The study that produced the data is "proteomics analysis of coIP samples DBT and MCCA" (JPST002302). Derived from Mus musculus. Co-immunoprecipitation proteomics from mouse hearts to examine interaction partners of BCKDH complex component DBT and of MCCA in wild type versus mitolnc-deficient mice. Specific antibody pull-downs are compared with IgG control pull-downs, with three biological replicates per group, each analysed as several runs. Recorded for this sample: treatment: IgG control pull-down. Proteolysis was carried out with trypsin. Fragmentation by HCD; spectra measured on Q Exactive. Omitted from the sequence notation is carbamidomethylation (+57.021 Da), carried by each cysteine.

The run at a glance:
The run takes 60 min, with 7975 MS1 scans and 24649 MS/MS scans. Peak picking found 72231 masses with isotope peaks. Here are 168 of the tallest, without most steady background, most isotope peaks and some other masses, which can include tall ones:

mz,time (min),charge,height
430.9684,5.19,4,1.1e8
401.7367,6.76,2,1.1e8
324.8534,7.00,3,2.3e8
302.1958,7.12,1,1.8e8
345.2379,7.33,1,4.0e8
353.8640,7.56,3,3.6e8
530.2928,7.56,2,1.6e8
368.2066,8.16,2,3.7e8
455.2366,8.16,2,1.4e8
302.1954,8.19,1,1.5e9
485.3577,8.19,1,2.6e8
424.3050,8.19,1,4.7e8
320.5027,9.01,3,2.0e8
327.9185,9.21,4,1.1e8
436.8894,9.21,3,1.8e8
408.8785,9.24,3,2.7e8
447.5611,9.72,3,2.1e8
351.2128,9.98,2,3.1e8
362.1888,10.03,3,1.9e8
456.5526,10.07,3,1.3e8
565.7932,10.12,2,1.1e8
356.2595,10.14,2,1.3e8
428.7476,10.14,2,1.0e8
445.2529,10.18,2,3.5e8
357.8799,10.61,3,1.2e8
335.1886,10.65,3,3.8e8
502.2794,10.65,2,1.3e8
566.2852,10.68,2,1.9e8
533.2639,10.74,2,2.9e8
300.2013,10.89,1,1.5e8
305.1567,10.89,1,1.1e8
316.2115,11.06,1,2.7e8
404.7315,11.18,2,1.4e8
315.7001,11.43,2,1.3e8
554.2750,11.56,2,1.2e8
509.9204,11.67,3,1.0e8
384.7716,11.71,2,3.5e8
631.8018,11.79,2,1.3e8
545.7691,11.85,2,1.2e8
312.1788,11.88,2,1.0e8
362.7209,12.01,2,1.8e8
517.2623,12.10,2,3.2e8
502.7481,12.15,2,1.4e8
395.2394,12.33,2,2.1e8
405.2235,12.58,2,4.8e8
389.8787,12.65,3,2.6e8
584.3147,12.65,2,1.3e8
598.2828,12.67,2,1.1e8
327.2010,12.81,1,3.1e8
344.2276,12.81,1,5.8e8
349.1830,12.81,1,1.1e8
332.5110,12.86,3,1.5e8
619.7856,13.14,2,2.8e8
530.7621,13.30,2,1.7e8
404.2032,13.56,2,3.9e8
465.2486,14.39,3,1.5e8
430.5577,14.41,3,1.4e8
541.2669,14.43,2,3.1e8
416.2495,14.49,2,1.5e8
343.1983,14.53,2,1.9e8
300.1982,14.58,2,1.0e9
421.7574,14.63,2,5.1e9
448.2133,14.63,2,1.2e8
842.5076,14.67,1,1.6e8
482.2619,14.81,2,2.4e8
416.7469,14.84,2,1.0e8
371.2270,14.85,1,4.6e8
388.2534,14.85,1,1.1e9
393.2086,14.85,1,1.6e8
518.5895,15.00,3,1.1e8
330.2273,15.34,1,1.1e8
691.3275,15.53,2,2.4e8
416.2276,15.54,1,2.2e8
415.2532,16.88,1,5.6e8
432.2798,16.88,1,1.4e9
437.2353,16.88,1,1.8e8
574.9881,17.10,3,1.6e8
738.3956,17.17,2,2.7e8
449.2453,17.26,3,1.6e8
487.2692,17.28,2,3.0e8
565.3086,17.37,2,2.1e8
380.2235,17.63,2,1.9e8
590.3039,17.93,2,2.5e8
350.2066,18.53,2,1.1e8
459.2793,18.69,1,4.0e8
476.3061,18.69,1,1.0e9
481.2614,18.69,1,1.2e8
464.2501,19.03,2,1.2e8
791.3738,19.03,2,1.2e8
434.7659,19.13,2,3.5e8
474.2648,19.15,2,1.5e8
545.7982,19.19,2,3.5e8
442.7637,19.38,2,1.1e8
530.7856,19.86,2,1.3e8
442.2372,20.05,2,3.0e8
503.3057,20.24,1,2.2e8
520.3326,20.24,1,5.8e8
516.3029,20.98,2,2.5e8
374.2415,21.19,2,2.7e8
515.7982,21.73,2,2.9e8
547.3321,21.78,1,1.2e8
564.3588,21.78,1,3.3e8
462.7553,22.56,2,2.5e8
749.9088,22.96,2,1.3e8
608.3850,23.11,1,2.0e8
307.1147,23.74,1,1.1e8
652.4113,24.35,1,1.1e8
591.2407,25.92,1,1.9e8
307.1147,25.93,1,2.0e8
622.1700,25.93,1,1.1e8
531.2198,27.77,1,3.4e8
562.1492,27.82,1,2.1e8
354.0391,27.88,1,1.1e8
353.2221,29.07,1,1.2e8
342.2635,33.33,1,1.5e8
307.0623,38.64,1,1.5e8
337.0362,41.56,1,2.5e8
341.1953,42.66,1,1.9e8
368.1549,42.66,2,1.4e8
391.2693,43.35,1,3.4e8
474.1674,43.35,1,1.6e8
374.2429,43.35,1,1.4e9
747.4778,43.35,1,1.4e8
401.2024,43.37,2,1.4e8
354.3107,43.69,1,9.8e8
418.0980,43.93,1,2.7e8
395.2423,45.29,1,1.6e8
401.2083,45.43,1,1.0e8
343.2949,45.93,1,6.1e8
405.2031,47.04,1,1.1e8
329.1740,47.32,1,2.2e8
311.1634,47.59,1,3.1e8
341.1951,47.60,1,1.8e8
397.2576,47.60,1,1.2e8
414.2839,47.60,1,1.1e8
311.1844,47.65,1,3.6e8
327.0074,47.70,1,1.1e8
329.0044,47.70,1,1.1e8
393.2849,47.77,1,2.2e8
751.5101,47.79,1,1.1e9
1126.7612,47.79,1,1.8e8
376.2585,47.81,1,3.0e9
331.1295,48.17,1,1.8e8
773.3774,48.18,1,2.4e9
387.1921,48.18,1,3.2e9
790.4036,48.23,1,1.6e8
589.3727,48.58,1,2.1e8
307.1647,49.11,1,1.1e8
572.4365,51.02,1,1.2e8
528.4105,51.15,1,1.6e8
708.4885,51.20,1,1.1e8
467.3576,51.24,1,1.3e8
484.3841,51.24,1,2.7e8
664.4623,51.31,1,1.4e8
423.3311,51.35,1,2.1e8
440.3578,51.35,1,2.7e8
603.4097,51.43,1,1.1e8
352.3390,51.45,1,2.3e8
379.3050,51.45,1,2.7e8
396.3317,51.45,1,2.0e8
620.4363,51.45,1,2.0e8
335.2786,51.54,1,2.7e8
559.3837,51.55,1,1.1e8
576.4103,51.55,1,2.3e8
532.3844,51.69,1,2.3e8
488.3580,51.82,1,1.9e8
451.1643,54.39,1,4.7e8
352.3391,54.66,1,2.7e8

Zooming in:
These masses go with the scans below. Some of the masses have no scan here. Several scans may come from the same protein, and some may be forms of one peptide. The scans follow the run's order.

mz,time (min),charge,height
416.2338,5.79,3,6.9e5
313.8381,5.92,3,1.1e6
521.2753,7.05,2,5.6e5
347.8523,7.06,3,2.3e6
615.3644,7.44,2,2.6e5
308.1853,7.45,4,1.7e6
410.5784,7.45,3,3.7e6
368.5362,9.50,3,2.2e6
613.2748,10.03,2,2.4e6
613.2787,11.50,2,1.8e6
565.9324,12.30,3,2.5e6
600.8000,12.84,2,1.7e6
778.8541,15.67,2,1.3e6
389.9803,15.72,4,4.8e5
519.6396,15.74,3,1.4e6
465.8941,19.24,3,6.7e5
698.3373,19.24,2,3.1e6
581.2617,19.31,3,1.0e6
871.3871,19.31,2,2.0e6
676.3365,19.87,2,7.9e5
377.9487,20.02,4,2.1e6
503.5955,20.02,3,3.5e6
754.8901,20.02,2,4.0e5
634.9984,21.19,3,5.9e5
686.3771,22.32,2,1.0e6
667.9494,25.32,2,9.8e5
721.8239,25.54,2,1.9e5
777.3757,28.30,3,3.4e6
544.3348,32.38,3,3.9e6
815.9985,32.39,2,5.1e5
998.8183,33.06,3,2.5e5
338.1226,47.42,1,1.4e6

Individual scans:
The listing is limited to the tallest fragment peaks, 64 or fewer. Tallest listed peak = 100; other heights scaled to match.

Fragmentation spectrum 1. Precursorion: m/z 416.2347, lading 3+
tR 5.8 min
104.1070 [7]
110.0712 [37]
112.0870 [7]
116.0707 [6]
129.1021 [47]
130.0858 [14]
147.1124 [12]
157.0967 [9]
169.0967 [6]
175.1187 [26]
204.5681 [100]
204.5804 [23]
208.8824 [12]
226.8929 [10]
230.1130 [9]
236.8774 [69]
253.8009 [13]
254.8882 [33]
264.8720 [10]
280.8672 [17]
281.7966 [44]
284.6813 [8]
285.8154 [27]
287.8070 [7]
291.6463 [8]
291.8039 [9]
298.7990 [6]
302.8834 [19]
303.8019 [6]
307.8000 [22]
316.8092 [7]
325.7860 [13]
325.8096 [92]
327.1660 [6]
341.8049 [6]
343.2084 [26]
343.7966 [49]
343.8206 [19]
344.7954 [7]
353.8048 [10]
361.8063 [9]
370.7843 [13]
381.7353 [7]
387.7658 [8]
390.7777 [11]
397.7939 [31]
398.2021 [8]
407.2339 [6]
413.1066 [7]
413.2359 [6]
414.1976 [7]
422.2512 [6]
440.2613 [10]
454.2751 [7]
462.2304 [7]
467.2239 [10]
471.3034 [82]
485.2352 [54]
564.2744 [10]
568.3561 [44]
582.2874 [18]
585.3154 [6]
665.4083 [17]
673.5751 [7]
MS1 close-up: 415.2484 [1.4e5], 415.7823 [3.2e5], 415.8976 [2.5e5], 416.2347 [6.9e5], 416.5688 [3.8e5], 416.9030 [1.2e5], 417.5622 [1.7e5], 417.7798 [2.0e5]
Explained peaks: 147.1124 [y1]; 471.3034 [y4]; 568.3561 [y5]; 284.6813 [y5++]; 665.4083 [y6]; 381.7353 [y7++]; 414.1976 [b4]; 485.2352 [b5]; 582.2874 [b6]; 129.1021 [y1-H2O]; 130.0858 [y1-NH3]; 454.2751 [y4-NH3]; 467.2239 [b5-H2O]; 564.2744 [b6-H2O]; 157.0967 [a2]; 327.1660 [int PTQ]; 398.2021 [int PTQA]; 422.2512 [int PPAR]; 112.0870 [imm R-NH3]
Proposed peptides: {"SPTQAPPPPARK": "99%"}
Source protein: Sorbin and SH3 domain containing 2 (Sorbs2, D3Z0N2)

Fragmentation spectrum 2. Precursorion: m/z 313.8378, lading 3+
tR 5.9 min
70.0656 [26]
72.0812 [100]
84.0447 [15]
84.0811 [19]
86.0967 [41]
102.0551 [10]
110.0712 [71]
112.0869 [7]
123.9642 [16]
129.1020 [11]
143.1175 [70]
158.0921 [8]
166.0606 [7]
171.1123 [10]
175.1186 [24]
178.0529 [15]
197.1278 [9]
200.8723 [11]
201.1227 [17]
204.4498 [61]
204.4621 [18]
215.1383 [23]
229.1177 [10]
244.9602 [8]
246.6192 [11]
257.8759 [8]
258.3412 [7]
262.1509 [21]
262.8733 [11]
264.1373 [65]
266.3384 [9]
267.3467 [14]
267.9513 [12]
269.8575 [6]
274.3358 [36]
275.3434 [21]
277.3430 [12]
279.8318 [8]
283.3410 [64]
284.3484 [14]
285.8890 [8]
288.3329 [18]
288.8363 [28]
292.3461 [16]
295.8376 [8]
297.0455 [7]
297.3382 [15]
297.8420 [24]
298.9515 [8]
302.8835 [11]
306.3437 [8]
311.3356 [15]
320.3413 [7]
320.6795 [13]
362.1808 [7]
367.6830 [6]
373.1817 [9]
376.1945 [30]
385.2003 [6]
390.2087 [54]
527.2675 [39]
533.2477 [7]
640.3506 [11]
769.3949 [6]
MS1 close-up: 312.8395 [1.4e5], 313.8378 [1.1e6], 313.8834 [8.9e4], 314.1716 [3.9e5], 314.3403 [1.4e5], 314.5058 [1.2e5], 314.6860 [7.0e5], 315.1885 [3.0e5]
Explained peaks: 175.1186 [y1]; 262.1509 [y2]; 390.2087 [y3]; 527.2675 [y4]; 264.1373 [y4++]; 640.3506 [y5]; 320.6795 [y5++]; 769.3949 [y6]; 385.2003 [y6++]; 171.1123 [b2]; 158.0921 [y1-NH3]; 373.1817 [y3-NH3]; 376.1945 [y6-H2O++]; 143.1175 [a2]; 201.1227 [int VE-CO]; 229.1177 [int VE]; 72.0812 [imm V]; 84.0447 [imm E-H2O]; 86.0967 [imm L/I]; 102.0551 [imm E]; 110.0712 [imm H]; 112.0869 [imm R-NH3]
Proposed peptides: {"AVELHQSR": "99%"}
Source protein: Constitutive coactivator of PPAR-gamma-like protein 2 (Fam120c, Q8C3F2)

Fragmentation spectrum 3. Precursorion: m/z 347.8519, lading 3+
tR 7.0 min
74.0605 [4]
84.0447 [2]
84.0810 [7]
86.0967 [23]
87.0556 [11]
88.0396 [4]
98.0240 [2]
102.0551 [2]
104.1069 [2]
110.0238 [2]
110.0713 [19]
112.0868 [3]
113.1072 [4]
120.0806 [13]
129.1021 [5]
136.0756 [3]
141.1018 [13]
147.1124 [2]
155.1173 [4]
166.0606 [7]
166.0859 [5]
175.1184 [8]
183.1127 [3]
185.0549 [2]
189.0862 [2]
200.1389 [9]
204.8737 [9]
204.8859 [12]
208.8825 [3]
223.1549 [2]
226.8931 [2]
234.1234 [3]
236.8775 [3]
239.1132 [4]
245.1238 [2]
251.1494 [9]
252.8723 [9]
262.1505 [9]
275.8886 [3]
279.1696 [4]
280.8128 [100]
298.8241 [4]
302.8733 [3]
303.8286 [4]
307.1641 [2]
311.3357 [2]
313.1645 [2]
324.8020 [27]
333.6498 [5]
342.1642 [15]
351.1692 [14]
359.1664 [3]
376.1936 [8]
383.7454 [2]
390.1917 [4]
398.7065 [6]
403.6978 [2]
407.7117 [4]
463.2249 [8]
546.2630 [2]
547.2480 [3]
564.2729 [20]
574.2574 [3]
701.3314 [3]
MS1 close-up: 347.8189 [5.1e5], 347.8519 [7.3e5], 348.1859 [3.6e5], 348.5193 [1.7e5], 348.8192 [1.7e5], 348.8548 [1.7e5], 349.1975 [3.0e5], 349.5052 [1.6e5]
Explained peaks: 175.1184 [y1]; 262.1505 [y2]; 376.1936 [y3]; 463.2249 [y4]; 564.2729 [y5]; 701.3314 [y6]; 351.1692 [y6++]; 407.7117 [y7++]; 245.1238 [y2-NH3]; 359.1664 [y3-NH3]; 546.2630 [y5-H2O]; 547.2480 [y5-NH3]; 342.1642 [y6-H2O++]; 398.7065 [y7-H2O++]; 87.0556 [a1]; 200.1389 [a2]; 74.0605 [imm T]; 86.0967 [imm L/I]; 110.0713 [imm H]; 112.0868 [imm R-NH3]
Proposed peptides: {"NLIHTSNSR": "99%"}
Source protein: Basement membrane-specific heparan sulfate proteoglycan core protein (Hspg2, Q05793)

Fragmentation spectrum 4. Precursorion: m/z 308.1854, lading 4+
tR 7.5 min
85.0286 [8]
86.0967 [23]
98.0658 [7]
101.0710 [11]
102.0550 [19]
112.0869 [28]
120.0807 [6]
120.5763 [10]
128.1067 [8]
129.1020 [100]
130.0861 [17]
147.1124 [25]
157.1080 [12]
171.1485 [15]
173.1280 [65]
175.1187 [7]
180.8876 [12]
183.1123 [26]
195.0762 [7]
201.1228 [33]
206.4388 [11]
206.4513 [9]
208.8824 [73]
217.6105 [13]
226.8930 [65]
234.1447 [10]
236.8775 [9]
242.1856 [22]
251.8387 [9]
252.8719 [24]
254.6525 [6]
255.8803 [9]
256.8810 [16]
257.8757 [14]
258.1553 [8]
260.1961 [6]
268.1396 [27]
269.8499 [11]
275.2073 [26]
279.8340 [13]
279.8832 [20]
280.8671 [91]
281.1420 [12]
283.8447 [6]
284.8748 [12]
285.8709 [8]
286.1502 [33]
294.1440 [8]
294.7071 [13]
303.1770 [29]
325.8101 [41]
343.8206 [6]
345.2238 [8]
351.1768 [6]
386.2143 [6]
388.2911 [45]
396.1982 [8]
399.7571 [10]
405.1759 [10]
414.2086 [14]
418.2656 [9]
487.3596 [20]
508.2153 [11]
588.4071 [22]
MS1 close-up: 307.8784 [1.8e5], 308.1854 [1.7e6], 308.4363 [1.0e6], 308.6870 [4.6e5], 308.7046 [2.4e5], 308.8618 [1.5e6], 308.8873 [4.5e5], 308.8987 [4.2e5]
Explained peaks: 147.1124 [y1]; 275.2073 [y2]; 388.2911 [y3]; 487.3596 [y4]; 588.4071 [y5]; 294.7071 [y5++]; 286.1502 [b2]; 414.2086 [b3]; 129.1020 [y1-H2O]; 130.0861 [y1-NH3]; 399.7571 [y7-H2O++]; 268.1396 [b2-H2O]; 396.1982 [b3-H2O]; 258.1553 [a2]; 386.2143 [a3]; 86.0967 [imm L/I]; 101.0710 [imm Q]; 102.0550 [imm E]; 112.0869 [imm R-NH3]
Proposed peptides: {"REQEVTVLKK": "95%", "REQEVSILKK": "5%"}
The fragments do not clearly separate these candidates.
Source protein: Myosin-11 (Myh11, O08638)

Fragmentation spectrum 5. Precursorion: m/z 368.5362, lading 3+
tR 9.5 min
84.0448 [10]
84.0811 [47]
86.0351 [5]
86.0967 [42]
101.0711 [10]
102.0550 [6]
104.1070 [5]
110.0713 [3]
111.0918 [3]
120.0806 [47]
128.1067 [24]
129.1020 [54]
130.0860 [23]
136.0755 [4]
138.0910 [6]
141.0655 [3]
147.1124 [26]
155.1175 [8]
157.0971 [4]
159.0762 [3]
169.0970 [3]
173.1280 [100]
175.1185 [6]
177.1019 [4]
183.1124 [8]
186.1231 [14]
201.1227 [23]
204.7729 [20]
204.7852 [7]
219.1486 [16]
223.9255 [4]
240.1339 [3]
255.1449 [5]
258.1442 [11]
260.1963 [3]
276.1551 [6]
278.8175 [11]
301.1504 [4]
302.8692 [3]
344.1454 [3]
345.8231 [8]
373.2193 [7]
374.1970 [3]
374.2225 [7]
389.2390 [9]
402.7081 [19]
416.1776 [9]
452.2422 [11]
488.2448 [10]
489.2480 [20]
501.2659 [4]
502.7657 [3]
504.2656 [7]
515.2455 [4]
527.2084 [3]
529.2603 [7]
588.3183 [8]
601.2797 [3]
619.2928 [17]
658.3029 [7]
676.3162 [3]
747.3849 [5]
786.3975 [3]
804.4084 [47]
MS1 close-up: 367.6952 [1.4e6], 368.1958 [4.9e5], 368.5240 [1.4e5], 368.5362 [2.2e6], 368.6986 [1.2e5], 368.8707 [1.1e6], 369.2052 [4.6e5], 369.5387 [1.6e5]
Explained peaks: 147.1124 [y1]; 276.1551 [y2]; 389.2390 [y3]; 504.2656 [y4]; 619.2928 [y5]; 747.3849 [y6]; 374.1970 [y6++]; 804.4084 [y7]; 402.7081 [y7++]; 452.2422 [y8++]; 502.7657 [y9++]; 201.1227 [b2]; 129.1020 [y1-H2O]; 130.0860 [y1-NH3]; 258.1442 [y2-H2O]; 601.2797 [y5-H2O]; 786.3975 [y7-H2O]; 183.1124 [b2-H2O]; 173.1280 [a2]; 157.0971 [int VG]; 186.1231 [int GK]; 301.1504 [int GKD]; 344.1454 [int DDI]; 416.1776 [int GKDD]; 84.0811 [imm K-NH3]; 86.0967 [imm L/I]
Proposed peptides: {"VTVGKDDIQ[Deamidated]K": "99%"}
Source protein: Myosin-11 (Myh11, O08638)

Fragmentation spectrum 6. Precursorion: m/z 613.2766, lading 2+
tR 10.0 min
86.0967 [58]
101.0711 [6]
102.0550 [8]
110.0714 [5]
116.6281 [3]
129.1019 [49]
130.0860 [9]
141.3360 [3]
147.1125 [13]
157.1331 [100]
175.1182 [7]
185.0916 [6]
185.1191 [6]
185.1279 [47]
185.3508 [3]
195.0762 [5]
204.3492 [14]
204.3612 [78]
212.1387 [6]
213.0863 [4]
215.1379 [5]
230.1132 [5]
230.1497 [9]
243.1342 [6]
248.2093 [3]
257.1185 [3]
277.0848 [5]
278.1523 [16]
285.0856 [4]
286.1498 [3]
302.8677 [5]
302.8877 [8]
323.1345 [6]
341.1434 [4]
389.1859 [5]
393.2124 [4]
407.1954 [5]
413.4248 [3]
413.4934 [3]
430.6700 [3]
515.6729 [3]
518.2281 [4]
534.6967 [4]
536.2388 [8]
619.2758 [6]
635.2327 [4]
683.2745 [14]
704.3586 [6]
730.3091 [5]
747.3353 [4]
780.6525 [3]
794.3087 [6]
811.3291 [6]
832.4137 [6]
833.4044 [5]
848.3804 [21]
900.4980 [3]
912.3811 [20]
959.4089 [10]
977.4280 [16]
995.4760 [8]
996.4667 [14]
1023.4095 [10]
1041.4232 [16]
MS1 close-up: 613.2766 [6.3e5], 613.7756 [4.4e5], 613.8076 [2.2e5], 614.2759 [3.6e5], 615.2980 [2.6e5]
Explained peaks: 147.1125 [y1]; 278.1523 [y2]; 407.1954 [y3]; 536.2388 [y4]; 683.2745 [y5]; 811.3291 [y6]; 912.3811 [y7]; 1041.4232 [y8]; 185.1279 [b2]; 129.1019 [y1-H2O]; 130.0860 [y1-NH3]; 389.1859 [y3-H2O]; 518.2281 [y4-H2O]; 619.2758 [y5-CH4SO]; 747.3353 [y6-CH4SO]; 794.3087 [y6-NH3]; 848.3804 [y7-CH4SO]; 977.4280 [y8-CH4SO]; 1023.4095 [y8-H2O]; 157.1331 [a2]; 215.1379 [int LE-CO]; 230.1132 [int TQ]; 243.1342 [int LE]; 277.0848 [int M[Oxidation]E]; 86.0967 [imm L/I]; 101.0711 [imm Q]; 102.0550 [imm E]
Proposed peptides: {"ALETQM[Oxidation]EEMK": "99%"}
Source protein: Myosin-11 (Myh11, O08638)

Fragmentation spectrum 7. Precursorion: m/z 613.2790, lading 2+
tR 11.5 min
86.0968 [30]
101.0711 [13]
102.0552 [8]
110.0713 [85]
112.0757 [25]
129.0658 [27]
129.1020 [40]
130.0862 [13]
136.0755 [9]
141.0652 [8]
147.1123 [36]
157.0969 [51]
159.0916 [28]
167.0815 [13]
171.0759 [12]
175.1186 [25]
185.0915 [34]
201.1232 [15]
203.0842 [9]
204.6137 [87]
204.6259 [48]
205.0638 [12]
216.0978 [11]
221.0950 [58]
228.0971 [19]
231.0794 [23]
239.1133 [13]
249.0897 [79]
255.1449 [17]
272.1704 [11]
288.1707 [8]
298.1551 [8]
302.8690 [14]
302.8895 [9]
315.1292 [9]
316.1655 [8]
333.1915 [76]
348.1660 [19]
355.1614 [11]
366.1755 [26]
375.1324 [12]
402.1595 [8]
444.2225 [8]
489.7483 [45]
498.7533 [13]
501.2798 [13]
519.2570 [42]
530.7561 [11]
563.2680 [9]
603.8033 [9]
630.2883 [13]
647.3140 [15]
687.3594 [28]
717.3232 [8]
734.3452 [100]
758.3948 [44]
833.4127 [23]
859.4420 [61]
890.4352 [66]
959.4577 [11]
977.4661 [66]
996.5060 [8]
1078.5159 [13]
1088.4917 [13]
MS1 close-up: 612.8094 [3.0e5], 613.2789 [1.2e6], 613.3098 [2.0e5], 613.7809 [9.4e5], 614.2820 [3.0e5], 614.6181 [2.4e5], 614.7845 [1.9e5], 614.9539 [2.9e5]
Explained peaks: 147.1123 [y1]; 333.1915 [y2]; 519.2570 [y4]; 647.3140 [y5]; 734.3452 [y6]; 833.4127 [y7]; 890.4352 [y8]; 977.4661 [y9]; 1078.5159 [y10]; 249.0897 [b2]; 129.1020 [y1-H2O]; 130.0862 [y1-NH3]; 316.1655 [y2-NH3]; 444.2225 [y3-H2O]; 630.2883 [y5-NH3]; 717.3232 [y6-NH3]; 959.4577 [y9-H2O]; 530.7561 [y10-H2O++]; 185.0915 [b2-CH4SO]; 231.0794 [b2-H2O]; 375.1324 [b4-H2O]; 221.0950 [a2]; 157.0969 [int GV]; 216.0978 [int SQ]; 315.1292 [int QGE]; 402.1595 [int SQGE]; 101.0711 [imm Q]; 102.0552 [imm E]; 159.0916 [imm W]
Proposed peptides: {"M[Oxidation]TSGVSQGEWK": "99%"}
Source protein: Trinucleotide repeat-containing gene 6B protein (Tnrc6b, Q8BKI2)

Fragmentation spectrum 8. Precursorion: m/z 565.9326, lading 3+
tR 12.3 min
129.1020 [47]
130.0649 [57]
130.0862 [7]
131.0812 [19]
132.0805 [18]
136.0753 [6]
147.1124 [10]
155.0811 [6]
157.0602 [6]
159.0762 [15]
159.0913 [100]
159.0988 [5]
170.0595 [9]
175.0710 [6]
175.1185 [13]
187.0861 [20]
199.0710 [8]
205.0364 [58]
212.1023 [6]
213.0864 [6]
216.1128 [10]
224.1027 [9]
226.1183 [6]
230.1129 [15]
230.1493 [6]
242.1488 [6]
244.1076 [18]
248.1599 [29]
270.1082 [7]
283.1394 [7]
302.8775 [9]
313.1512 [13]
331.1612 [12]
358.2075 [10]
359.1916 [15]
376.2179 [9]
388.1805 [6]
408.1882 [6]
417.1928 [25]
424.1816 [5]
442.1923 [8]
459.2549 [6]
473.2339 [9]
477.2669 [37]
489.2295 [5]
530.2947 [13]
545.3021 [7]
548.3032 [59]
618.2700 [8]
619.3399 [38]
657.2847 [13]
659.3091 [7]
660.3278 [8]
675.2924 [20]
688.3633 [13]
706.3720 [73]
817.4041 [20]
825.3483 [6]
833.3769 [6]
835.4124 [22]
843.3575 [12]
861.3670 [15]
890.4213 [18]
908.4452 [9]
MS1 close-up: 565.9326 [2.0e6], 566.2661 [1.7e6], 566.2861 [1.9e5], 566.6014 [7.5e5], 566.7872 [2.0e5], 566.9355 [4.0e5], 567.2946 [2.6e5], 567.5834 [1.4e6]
Explained peaks: 147.1124 [y1]; 248.1599 [y2]; 376.2179 [y3]; 477.2669 [y4]; 548.3032 [y5]; 619.3399 [y6]; 706.3720 [y7]; 835.4124 [y8]; 331.1612 [b3]; 388.1805 [b4]; 489.2295 [b5]; 618.2700 [b6]; 675.2924 [b7]; 861.3670 [b8]; 129.1020 [y1-H2O]; 130.0862 [y1-NH3]; 230.1493 [y2-H2O]; 358.2075 [y3-H2O]; 359.1916 [y3-NH3]; 459.2549 [y4-H2O]; 530.2947 [y5-H2O]; 688.3633 [y7-H2O]; 817.4041 [y8-H2O]; 313.1512 [b3-H2O]; 657.2847 [b7-H2O]; 843.3575 [b8-H2O]; 175.0710 [a2]; 833.3769 [a8]; 131.0812 [int GT-CO]; 159.0762 [int GT]; 212.1023 [int TQ-H2O]; 216.1128 [int GW-CO]; 230.1129 [int TQ]; 244.1076 [int GW]; 159.0913 [imm W]
Proposed peptides: {"SDKGTEGWESAATQTK": "99%"}
Source protein: Trinucleotide repeat-containing gene 6B protein (Tnrc6b, Q8BKI2)

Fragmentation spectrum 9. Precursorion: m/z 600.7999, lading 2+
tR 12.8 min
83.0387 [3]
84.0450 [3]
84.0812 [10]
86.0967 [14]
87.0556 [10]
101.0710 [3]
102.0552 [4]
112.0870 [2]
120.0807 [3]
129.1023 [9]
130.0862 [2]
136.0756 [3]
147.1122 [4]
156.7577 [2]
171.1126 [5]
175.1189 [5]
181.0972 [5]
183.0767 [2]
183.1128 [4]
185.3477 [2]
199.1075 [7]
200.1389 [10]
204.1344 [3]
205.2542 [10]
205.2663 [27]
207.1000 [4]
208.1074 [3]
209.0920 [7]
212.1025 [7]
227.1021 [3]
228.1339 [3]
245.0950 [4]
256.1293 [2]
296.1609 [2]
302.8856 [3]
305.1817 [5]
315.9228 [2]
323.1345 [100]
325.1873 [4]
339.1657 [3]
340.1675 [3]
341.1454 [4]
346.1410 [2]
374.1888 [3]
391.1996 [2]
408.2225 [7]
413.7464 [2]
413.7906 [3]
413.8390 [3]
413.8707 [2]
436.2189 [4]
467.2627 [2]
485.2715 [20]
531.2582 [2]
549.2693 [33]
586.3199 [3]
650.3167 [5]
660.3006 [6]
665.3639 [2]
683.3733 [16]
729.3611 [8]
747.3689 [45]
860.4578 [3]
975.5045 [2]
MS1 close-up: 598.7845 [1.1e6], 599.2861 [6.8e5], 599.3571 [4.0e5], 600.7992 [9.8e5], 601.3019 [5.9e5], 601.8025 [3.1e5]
Explained peaks: 147.1122 [y1]; 204.1344 [y2]; 305.1817 [y3]; 549.2693 [y5]; 650.3167 [y6]; 747.3689 [y7]; 374.1888 [y7++]; 860.4578 [y8]; 227.1021 [b2]; 341.1454 [b3]; 129.1023 [y1-H2O]; 130.0862 [y1-NH3]; 485.2715 [y5-CH4SO]; 531.2582 [y5-H2O]; 586.3199 [y6-CH4SO]; 683.3733 [y7-CH4SO]; 729.3611 [y7-H2O]; 209.0920 [b2-H2O]; 323.1345 [b3-H2O]; 436.2189 [b4-H2O]; 102.0552 [a1]; 199.1075 [a2]; 200.1389 [int NL-CO]; 212.1025 [int PN]; 228.1339 [int NL]; 245.0950 [int PM[Oxidation]]; 296.1609 [int PTP]; 325.1873 [int PNL]; 346.1410 [int TPM[Oxidation]]; 84.0450 [imm E-H2O]; 84.0812 [imm K-NH3]; 86.0967 [imm L/I]; 87.0556 [imm N]
Proposed peptides: {"EPNLPTPM[Oxidation]TGK": "99%"}
Source protein: Trinucleotide repeat-containing gene 6B protein (Tnrc6b, Q8BKI2)

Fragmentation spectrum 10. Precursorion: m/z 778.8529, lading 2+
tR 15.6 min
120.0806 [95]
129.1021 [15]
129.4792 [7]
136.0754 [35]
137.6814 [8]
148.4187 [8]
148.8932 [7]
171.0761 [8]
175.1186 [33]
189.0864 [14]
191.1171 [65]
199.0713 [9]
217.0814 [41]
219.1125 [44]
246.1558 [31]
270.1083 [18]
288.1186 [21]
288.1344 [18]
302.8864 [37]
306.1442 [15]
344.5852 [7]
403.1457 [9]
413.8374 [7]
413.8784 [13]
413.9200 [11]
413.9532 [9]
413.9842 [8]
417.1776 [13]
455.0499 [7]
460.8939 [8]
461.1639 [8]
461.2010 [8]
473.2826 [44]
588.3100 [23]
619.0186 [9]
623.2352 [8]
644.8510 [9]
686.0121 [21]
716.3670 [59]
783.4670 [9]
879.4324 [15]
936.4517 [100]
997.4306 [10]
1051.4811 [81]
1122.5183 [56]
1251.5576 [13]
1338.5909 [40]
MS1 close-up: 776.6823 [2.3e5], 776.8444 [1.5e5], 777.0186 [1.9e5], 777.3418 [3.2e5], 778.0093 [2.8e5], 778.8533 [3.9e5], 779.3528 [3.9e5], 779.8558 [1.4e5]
Explained peaks: 175.1186 [y1]; 246.1558 [y2]; 473.2826 [y4]; 588.3100 [y5]; 716.3670 [y6]; 879.4324 [y7]; 936.4517 [y8]; 1051.4811 [y9]; 1122.5183 [y10]; 1251.5576 [y11]; 1338.5909 [y12]; 219.1125 [b2]; 306.1442 [b3]; 288.1344 [b3-H2O]; 417.1776 [b4-H2O]; 191.1171 [a2]; 189.0864 [int SE-CO]; 199.0713 [int SE-H2O]; 217.0814 [int SE]; 270.1083 [int ASE-H2O]; 288.1186 [int ASE]; 403.1457 [int SEAN[Deamidated]]; 120.0806 [imm F]; 136.0754 [imm Y]
Proposed peptides: {"FASEAN[Deamidated]GYQDNIAR": "99%"}
Source protein: Desmin (Des, P31001)

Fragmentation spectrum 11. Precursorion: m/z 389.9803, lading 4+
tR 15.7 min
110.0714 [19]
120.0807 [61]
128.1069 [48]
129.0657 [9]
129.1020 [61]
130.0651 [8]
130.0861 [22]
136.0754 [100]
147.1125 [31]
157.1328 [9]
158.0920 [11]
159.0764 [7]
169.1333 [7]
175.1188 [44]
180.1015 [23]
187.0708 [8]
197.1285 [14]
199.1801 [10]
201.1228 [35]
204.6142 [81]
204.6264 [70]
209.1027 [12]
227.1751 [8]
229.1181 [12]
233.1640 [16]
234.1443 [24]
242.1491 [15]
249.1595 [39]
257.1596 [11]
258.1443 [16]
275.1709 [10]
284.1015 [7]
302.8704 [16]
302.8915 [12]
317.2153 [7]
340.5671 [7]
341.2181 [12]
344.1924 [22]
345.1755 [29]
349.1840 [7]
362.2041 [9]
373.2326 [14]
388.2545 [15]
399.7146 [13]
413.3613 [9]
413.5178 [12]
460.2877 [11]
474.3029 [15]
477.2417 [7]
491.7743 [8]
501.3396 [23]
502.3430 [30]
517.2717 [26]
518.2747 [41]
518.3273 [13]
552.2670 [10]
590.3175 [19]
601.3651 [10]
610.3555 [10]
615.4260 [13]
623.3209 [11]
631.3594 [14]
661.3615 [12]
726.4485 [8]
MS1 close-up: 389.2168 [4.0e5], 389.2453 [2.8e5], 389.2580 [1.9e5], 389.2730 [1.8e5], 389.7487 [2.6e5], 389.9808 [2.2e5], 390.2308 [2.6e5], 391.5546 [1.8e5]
Explained peaks: 147.1125 [y1]; 234.1443 [y2]; 362.2041 [y3]; 590.3175 [y5]; 129.1020 [b2++]; 726.4485 [b6]; 130.0861 [y1-NH3]; 344.1924 [y3-H2O]; 345.1755 [y3-NH3]
Proposed peptides: {"KKLEVQLQDLQSK": "99%"}
Source protein: Myosin-11 (Myh11, O08638)

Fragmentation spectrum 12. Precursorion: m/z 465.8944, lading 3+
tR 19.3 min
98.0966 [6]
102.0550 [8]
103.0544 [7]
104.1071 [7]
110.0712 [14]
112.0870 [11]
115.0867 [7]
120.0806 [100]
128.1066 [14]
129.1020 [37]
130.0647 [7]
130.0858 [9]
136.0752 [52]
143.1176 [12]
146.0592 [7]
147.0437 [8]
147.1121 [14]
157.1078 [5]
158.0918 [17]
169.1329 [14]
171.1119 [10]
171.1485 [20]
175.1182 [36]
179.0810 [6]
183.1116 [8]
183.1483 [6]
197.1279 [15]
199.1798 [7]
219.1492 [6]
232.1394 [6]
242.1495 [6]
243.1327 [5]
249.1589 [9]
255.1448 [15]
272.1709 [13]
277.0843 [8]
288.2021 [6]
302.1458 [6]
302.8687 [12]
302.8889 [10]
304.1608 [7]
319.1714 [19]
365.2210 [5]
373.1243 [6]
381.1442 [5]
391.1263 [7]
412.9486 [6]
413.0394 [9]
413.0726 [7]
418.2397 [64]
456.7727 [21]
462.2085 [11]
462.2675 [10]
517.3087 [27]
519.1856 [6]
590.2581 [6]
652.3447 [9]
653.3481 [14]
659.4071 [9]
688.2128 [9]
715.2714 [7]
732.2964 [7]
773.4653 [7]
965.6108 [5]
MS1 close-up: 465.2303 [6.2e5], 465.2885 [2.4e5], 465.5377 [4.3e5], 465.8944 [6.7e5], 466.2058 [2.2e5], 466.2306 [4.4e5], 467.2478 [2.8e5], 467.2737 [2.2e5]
Explained peaks: 175.1182 [y1]; 232.1394 [y2]; 319.1714 [y3]; 418.2397 [y4]; 517.3087 [y5]; 277.0843 [b2]; 391.1263 [b3]; 519.1856 [b5]; 732.2964 [b7]; 157.1078 [y1-H2O]; 158.0918 [y1-NH3]; 302.1458 [y3-NH3]; 715.2714 [b7-NH3]; 102.0550 [imm E]; 112.0870 [imm R-NH3]; 120.0806 [imm F]
Proposed peptides: {"M[Oxidation]ENAGVNFVVSGR": "99%"}
Source protein: Trinucleotide repeat-containing gene 6B protein (Tnrc6b, Q8BKI2)

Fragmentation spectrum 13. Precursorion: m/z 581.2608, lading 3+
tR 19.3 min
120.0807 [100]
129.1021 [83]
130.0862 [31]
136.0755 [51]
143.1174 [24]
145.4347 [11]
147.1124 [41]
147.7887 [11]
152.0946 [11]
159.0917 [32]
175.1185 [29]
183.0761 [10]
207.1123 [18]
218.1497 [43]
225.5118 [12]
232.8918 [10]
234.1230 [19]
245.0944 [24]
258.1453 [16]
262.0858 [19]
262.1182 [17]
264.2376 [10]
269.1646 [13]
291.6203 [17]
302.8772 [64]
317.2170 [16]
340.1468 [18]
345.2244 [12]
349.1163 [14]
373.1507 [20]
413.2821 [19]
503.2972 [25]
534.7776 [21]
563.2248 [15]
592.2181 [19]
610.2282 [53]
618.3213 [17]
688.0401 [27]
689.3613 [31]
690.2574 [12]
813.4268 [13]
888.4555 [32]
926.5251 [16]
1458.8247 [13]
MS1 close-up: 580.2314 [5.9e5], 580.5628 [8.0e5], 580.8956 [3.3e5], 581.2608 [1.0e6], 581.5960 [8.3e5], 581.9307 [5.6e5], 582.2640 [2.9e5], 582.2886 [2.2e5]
Explained peaks: 147.1124 [y1]; 218.1497 [y2]; 317.2170 [y3]; 503.2972 [y4]; 618.3213 [y5]; 689.3613 [y6]; 888.4555 [y8]; 262.1182 [b2]; 610.2282 [b5]; 129.1021 [y1-H2O]; 130.0862 [y1-NH3]; 245.0944 [b2-NH3]; 592.2181 [b5-H2O]; 690.2574 [b6-NH3]; 234.1230 [a2]; 262.0858 [int M[Oxidation]N]; 349.1163 [int M[Oxidation]NS]; 373.1507 [int ADW]; 120.0807 [imm F]; 159.0917 [imm W]
Proposed peptides: {"NFM[Oxidation]NSPM[Oxidation]AQADWVAK": "99%"}
Source protein: Myosin-11 (Myh11, O08638)

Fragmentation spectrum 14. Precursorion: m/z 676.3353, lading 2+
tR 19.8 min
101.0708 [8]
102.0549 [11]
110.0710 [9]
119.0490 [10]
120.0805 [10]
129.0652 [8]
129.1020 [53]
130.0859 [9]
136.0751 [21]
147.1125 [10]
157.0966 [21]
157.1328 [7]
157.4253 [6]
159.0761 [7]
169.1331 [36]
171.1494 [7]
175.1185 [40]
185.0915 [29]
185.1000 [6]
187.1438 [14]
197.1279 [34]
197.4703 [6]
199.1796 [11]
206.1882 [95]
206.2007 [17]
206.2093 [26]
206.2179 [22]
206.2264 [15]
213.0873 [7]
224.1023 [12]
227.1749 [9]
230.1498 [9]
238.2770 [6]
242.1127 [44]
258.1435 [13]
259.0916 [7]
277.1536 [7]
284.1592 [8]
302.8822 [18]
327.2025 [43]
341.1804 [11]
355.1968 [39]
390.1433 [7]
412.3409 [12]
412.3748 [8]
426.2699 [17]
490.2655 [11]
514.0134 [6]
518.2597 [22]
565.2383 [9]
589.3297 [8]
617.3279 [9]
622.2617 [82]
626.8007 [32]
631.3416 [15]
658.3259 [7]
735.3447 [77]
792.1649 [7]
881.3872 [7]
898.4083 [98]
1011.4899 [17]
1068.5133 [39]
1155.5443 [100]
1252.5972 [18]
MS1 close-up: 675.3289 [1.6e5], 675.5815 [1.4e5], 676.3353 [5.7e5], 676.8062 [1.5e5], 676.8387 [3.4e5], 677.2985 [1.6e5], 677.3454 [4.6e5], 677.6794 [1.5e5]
Explained peaks: 175.1185 [y1]; 565.2383 [y4]; 622.2617 [y5]; 735.3447 [y6]; 898.4083 [y7]; 1011.4899 [y8]; 1068.5133 [y9]; 1155.5443 [y10]; 1252.5972 [y11]; 626.8007 [y11++]; 197.1279 [b2]; 284.1592 [b3]; 341.1804 [b4]; 617.3279 [b6]; 881.3872 [y7-NH3]; 169.1331 [a2]; 589.3297 [a6]; 157.0966 [int PS-CO]; 159.0761 [int GT]; 185.0915 [int PS]; 224.1023 [int PSG-H2O]; 242.1127 [int PSG]; 258.1435 [int SGL]; 277.1536 [int LY]; 355.1968 [int PSGL]; 518.2597 [int PSGLY]; 631.3416 [int PSGLYL]; 102.0549 [imm E]; 136.0751 [imm Y]
Proposed peptides: {"VPSGLYLGTCER": "99%"}
Source protein: Basement membrane-specific heparan sulfate proteoglycan core protein (Hspg2, Q05793)

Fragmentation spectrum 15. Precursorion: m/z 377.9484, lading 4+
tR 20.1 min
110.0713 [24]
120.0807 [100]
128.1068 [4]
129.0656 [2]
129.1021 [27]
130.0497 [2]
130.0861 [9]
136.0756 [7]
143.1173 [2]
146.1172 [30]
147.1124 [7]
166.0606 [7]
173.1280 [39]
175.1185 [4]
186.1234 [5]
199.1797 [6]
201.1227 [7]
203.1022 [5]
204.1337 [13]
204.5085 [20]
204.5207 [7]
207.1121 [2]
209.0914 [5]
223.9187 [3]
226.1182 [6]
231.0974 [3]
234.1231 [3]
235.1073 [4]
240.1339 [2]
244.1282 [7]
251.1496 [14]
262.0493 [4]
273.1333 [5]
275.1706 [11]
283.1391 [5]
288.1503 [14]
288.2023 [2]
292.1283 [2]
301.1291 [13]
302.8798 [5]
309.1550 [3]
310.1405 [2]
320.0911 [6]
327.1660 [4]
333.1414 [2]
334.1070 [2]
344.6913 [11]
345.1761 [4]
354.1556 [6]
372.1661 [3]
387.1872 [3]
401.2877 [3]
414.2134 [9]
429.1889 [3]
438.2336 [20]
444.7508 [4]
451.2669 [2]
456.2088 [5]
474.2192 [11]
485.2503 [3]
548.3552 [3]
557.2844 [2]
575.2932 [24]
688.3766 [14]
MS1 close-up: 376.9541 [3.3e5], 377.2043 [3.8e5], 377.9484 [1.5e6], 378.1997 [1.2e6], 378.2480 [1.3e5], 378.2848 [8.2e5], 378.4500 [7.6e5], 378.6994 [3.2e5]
Explained peaks: 147.1124 [y1]; 204.1337 [y2]; 275.1706 [y3]; 438.2336 [y4]; 575.2932 [y5]; 288.1503 [y5++]; 688.3766 [y6]; 344.6913 [y6++]; 444.7508 [y8++]; 244.1282 [b2]; 345.1761 [b3]; 474.2192 [b4]; 129.1021 [y1-H2O]; 130.0861 [y1-NH3]; 186.1234 [y2-H2O]; 226.1182 [b2-H2O]; 327.1660 [b3-H2O]; 456.2088 [b4-H2O]; 129.0656 [int AG]; 173.1280 [int SI-CO]; 201.1227 [int SI]; 203.1022 [int TE-CO]; 207.1121 [int FS-CO]; 231.0974 [int TE]; 235.1073 [int FS]; 251.1496 [int IH]; 273.1333 [int HY-CO]; 292.1283 [int YAG]; 301.1291 [int HY]; 372.1661 [int HYA]; 414.2134 [int IHY]; 429.1889 [int HYAG]; 451.2669 [int SIIH]; 485.2503 [int IHYA]; 110.0713 [imm H]; 120.0807 [imm F]; 136.0756 [imm Y]
Proposed peptides: {"DKTEFSIIHYAGK": "99%"}
Source protein: Myosin-11 (Myh11, O08638)

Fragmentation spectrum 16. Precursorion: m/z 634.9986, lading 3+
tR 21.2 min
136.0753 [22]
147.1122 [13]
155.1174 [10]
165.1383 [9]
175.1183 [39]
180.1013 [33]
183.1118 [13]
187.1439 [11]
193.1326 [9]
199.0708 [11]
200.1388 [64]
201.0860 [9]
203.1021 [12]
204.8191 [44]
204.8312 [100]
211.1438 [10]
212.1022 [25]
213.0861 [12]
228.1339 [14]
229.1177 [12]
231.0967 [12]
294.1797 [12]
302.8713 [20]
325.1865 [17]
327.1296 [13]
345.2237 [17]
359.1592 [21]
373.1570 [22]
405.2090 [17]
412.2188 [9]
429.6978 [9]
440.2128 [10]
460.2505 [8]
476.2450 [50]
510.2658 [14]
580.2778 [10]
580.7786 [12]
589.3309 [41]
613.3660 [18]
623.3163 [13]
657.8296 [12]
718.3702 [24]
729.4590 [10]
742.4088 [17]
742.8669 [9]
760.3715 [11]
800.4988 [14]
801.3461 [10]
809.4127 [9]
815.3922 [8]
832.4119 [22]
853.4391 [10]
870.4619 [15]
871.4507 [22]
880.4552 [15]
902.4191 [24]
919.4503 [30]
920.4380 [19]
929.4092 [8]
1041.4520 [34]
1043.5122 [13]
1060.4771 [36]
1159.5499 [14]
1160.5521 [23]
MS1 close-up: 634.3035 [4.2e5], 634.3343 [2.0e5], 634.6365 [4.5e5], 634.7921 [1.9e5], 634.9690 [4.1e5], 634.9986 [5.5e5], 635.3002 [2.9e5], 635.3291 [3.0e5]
Explained peaks: 175.1183 [y1]; 405.2090 [y3]; 476.2450 [y4]; 589.3309 [y5]; 718.3702 [y6]; 832.4119 [y7]; 919.4503 [y8]; 200.1388 [b2]; 613.3660 [b6]; 742.4088 [b7]; 871.4507 [b8]; 657.8296 [b12++]; 815.3922 [y7-NH3]; 902.4191 [y8-NH3]; 183.1118 [b2-NH3]; 853.4391 [b8-H2O]
Proposed peptides: {"KATLQAEQ[Deamidated]LSNELATER": "95%"}
Source protein: Myosin-11 (Myh11, O08638)

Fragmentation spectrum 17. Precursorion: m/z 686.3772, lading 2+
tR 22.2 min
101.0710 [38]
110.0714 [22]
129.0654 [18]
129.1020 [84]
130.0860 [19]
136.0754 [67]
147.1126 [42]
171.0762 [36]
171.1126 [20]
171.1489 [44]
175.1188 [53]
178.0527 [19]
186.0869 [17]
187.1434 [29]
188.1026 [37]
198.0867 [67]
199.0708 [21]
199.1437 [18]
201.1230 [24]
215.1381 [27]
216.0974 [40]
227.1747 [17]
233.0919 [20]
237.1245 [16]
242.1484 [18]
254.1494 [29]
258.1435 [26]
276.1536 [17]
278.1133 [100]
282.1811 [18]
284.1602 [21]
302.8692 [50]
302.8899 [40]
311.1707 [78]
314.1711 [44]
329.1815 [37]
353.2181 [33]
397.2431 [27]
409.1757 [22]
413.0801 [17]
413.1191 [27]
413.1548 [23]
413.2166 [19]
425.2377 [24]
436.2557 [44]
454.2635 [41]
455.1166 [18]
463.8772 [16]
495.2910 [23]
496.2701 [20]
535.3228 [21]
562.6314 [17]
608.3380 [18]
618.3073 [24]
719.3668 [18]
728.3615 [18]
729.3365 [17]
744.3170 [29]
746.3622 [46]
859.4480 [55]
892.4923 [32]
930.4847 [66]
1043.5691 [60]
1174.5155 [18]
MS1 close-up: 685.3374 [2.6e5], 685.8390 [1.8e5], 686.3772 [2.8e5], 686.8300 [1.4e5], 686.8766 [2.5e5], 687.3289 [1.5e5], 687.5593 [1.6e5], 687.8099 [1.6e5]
Explained peaks: 147.1126 [y1]; 276.1536 [y2]; 618.3073 [y5]; 746.3622 [y6]; 859.4480 [y7]; 930.4847 [y8]; 1043.5691 [y9]; 216.0974 [b2]; 329.1815 [b3]; 129.1020 [y1-H2O]; 130.0860 [y1-NH3]; 258.1435 [y2-H2O]; 728.3615 [y6-H2O]; 729.3365 [y6-NH3]; 198.0867 [b2-H2O]; 199.0708 [b2-NH3]; 311.1707 [b3-H2O]; 425.2377 [b4-NH3]; 495.2910 [b5-H2O]; 496.2701 [b5-NH3]; 101.0710 [a1]; 188.1026 [a2]
Proposed peptides: {"QSILAIQNEVEK": "99%"}
Source protein: Alpha-actinin-2 (Actn2, Q9JI91)

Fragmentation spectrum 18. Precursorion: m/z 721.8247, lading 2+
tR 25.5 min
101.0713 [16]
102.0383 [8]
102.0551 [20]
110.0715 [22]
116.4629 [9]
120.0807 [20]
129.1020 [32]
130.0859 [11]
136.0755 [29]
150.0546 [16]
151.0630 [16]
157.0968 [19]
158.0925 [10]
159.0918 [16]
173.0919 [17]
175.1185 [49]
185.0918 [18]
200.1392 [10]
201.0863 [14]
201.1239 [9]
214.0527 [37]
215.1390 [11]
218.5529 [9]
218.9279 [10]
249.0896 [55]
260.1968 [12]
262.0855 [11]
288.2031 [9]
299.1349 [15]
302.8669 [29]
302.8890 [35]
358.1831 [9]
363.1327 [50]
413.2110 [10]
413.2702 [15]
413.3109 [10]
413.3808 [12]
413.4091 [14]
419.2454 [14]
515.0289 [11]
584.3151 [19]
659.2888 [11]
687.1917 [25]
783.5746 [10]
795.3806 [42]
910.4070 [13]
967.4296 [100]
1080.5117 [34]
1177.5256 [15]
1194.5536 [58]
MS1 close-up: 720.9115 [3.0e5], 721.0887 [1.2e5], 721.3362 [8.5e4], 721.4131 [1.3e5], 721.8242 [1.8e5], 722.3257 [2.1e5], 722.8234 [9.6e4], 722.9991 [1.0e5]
Explained peaks: 175.1185 [y1]; 419.2454 [y3]; 795.3806 [y6]; 910.4070 [y7]; 967.4296 [y8]; 1080.5117 [y9]; 1194.5536 [y10]; 249.0896 [b2]; 363.1327 [b3]; 158.0925 [y1-NH3]; 1177.5256 [y10-NH3]; 185.0918 [b2-CH4SO]; 299.1349 [b3-CH4SO]; 262.0855 [int M[Oxidation]N]; 120.0807 [imm F]
Proposed peptides: {"TM[Oxidation]NLGDFNDIMR": "99%"}
Source protein: Trinucleotide repeat-containing gene 6B protein (Tnrc6b, Q8BKI2)

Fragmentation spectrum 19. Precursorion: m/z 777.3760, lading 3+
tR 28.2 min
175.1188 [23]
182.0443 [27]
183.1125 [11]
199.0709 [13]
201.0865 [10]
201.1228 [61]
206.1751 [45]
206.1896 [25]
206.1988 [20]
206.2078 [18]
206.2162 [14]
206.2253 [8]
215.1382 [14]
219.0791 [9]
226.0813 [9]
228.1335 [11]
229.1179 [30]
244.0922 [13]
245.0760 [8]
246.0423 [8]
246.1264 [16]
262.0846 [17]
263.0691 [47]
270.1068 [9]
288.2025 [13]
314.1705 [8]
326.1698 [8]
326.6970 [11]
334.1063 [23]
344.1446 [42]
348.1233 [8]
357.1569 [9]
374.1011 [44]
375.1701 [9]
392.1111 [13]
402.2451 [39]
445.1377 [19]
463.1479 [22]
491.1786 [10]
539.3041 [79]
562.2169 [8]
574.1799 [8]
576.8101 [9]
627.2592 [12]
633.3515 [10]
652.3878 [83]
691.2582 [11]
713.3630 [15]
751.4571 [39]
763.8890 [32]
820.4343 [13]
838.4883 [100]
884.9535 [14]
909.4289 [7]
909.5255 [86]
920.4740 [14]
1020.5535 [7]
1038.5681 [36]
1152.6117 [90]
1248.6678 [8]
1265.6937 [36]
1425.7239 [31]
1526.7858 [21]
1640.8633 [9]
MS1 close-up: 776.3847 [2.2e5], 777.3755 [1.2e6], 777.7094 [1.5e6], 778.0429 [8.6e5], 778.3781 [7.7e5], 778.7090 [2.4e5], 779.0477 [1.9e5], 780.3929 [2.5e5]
Explained peaks: 175.1188 [y1]; 288.2025 [y2]; 402.2451 [y3]; 539.3041 [y4]; 652.3878 [y5]; 326.6970 [y5++]; 751.4571 [y6]; 838.4883 [y7]; 909.5255 [y8]; 1038.5681 [y9]; 1152.6117 [y10]; 576.8101 [y10++]; 1265.6937 [y11]; 633.3515 [y11++]; 1425.7239 [y12]; 713.3630 [y12++]; 1526.7858 [y13]; 763.8890 [y13++]; 820.4343 [y14++]; 884.9535 [y15++]; 920.4740 [y16++]; 229.1179 [b2]; 344.1446 [b3]; 491.1786 [b4]; 562.2169 [b5]; 691.2582 [b6]; 1020.5535 [y9-H2O]; 1248.6678 [y11-NH3]; 627.2592 [b6-CH4SO]; 201.1228 [a2]; 201.0865 [int AE]; 215.1382 [int LT]; 219.0791 [int M[Oxidation]A]; 226.0813 [int NE-H2O]; 228.1335 [int LN]; 244.0922 [int NE]; 245.0760 [int ED]; 262.0846 [int TC]; 263.0691 [int DM[Oxidation]]; 314.1705 [int AEL]; 334.1063 [int DM[Oxidation]A]; 348.1233 [int M[Oxidation]AE]; 357.1569 [int LTC-H2O]; 374.1011 [int EDM[Oxidation]-H2O]; 375.1701 [int LTC]; 392.1111 [int EDM[Oxidation]]; 463.1479 [int EDM[Oxidation]A]
Proposed peptides: {"VEDM[Oxidation]AELTCLNEASVLHNLR": "99%"}
Source protein: Myosin-11 (Myh11, O08638)

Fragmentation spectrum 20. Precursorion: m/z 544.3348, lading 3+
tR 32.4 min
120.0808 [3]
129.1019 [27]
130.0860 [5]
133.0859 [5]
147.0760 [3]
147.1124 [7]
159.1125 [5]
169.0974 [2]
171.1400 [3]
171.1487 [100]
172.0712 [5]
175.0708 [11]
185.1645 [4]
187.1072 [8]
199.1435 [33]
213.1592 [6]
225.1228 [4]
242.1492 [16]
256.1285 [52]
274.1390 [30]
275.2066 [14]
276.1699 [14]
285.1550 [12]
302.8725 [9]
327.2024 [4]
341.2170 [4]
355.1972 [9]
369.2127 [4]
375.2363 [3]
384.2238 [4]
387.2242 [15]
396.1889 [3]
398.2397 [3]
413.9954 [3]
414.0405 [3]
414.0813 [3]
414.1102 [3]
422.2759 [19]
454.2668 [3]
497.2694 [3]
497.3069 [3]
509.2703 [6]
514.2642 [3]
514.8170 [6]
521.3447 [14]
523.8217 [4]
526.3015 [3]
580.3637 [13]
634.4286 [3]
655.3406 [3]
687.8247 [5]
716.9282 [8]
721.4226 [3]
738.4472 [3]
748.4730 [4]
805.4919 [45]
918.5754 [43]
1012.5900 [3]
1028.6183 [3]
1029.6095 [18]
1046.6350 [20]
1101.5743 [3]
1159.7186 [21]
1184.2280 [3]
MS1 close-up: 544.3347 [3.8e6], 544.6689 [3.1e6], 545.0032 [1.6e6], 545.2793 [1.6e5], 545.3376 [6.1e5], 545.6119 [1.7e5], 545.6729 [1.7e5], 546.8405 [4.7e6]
Explained peaks: 147.1124 [y1]; 275.2066 [y2]; 422.2759 [y3]; 521.3447 [y4]; 634.4286 [y5]; 748.4730 [y6]; 805.4919 [y7]; 918.5754 [y8]; 1046.6350 [y9]; 523.8217 [y9++]; 1159.7186 [y10]; 580.3637 [y10++]; 716.9282 [y13++]; 199.1435 [b2]; 129.1019 [y1-H2O]; 130.0860 [y1-NH3]; 1029.6095 [y9-NH3]; 355.1972 [b4-H2O]; 454.2668 [b5-H2O]; 171.1487 [a2]; 147.0760 [int SS-CO]; 159.1125 [int VS-CO]; 169.0974 [int VS-H2O]; 172.0712 [int GN]; 175.0708 [int SS]; 185.1645 [int VL-CO]; 187.1072 [int VS]; 213.1592 [int VL]; 242.1492 [int LQ]; 256.1285 [int VSS-H2O]; 274.1390 [int VSS]; 276.1699 [int FK]; 285.1550 [int LGN]; 327.2024 [int NIV]; 341.2170 [int VLQ]; 375.2363 [int VFK]; 384.2238 [int GNIV]; 387.2242 [int SSVL]; 398.2397 [int LGNI]; 120.0808 [imm F]
Proposed peptides: {"VVSSVLQLGNIVFKK": "99%"}
Source protein: Myosin-11 (Myh11, O08638)

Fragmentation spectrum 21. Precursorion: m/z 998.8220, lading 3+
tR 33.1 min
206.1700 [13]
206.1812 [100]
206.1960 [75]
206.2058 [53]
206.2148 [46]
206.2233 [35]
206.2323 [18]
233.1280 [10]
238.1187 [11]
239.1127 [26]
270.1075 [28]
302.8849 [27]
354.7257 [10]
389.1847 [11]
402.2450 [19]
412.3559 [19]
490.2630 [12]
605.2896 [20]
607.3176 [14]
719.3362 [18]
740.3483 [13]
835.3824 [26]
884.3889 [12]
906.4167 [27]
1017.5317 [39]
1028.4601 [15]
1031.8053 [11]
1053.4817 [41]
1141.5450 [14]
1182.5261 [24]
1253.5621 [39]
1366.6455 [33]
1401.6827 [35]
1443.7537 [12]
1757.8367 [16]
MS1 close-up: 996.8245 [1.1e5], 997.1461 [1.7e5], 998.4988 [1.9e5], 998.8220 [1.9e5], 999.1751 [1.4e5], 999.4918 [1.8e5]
Explained peaks: 490.2630 [y4]; 605.2896 [y5]; 835.3824 [y7]; 906.4167 [y8]; 1053.4817 [y9]; 1182.5261 [y10]; 1253.5621 [y11]; 1366.6455 [y12]; 1028.4601 [b9]; 1141.5450 [b10]
Proposed peptides: {"AQTALHM[Oxidation]CVLGNTTILAEFATEDEVSR isolated at M+1": "85%"}
Source protein: Trinucleotide repeat-containing gene 6B protein (Tnrc6b, Q8BKI2)

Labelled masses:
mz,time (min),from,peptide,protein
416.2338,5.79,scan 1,SPTQAPPPPARK,Sorbs2
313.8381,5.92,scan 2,AVELHQSR,Fam120c
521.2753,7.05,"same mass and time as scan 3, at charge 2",NLIHTSNSR,Hspg2
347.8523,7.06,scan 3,NLIHTSNSR,Hspg2
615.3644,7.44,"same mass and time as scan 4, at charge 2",REQEVTVLKK,Myh11
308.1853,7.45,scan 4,REQEVTVLKK,Myh11
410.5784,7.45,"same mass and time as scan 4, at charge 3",REQEVTVLKK,Myh11
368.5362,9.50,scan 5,VTVGKDDIQ[Deamidated]K,Myh11
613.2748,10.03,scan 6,ALETQM[Oxidation]EEMK,Myh11
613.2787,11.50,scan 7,M[Oxidation]TSGVSQGEWK,Tnrc6b
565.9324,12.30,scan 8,SDKGTEGWESAATQTK,Tnrc6b
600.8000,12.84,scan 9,EPNLPTPM[Oxidation]TGK,Tnrc6b
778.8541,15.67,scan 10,FASEAN[Deamidated]GYQDNIAR,Des
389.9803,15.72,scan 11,KKLEVQLQDLQSK,Myh11
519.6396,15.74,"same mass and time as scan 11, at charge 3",KKLEVQLQDLQSK,Myh11
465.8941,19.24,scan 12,M[Oxidation]ENAGVNFVVSGR,Tnrc6b
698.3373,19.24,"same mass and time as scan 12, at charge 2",M[Oxidation]ENAGVNFVVSGR,Tnrc6b
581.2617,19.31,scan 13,NFM[Oxidation]NSPM[Oxidation]AQADWVAK,Myh11
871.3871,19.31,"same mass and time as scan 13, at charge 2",NFM[Oxidation]NSPM[Oxidation]AQADWVAK,Myh11
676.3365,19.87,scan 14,VPSGLYLGTCER,Hspg2
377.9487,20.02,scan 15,DKTEFSIIHYAGK,Myh11
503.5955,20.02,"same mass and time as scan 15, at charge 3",DKTEFSIIHYAGK,Myh11
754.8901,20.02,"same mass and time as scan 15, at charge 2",DKTEFSIIHYAGK,Myh11
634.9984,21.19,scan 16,KATLQAEQ[Deamidated]LSNELATER,Myh11
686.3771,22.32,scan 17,QSILAIQNEVEK,Actn2
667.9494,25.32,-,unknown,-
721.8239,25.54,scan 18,TM[Oxidation]NLGDFNDIMR,Tnrc6b
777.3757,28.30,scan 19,VEDM[Oxidation]AELTCLNEASVLHNLR,Myh11
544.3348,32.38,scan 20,VVSSVLQLGNIVFKK,Myh11
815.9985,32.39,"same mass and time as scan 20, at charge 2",VVSSVLQLGNIVFKK,Myh11
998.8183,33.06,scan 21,AQTALHM[Oxidation]CVLGNTTILAEFATEDEVSR isolated at M+1,Tnrc6b
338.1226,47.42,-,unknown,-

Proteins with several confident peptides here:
- Scans 3 and 14: 2 peptides of Basement membrane-specific heparan sulfate proteoglycan core protein (Hspg2, Q05793). These scans cover residues 1147-1158 and 1749-1757 of its 3707 residues.
- Scans 4, 5, 6, 11, 13, 15, 16, 19 and 20: 9 peptides of Myosin-11 (Myh11, O08638). These scans cover residues 19-33, 69-78, 87-106, 349-363, 571-583, 1172-1181, 1255-1267, 1536-1545 and 1761-1777 of its 1972 residues.
- Scans 7, 8, 9, 12, 18 and 21: 6 peptides of Trinucleotide repeat-containing gene 6B protein (Tnrc6b, Q8BKI2). These scans cover residues 387-399, 539-549, 683-698, 956-966, 1131-1142 and 1676-1702 of its 1810 residues.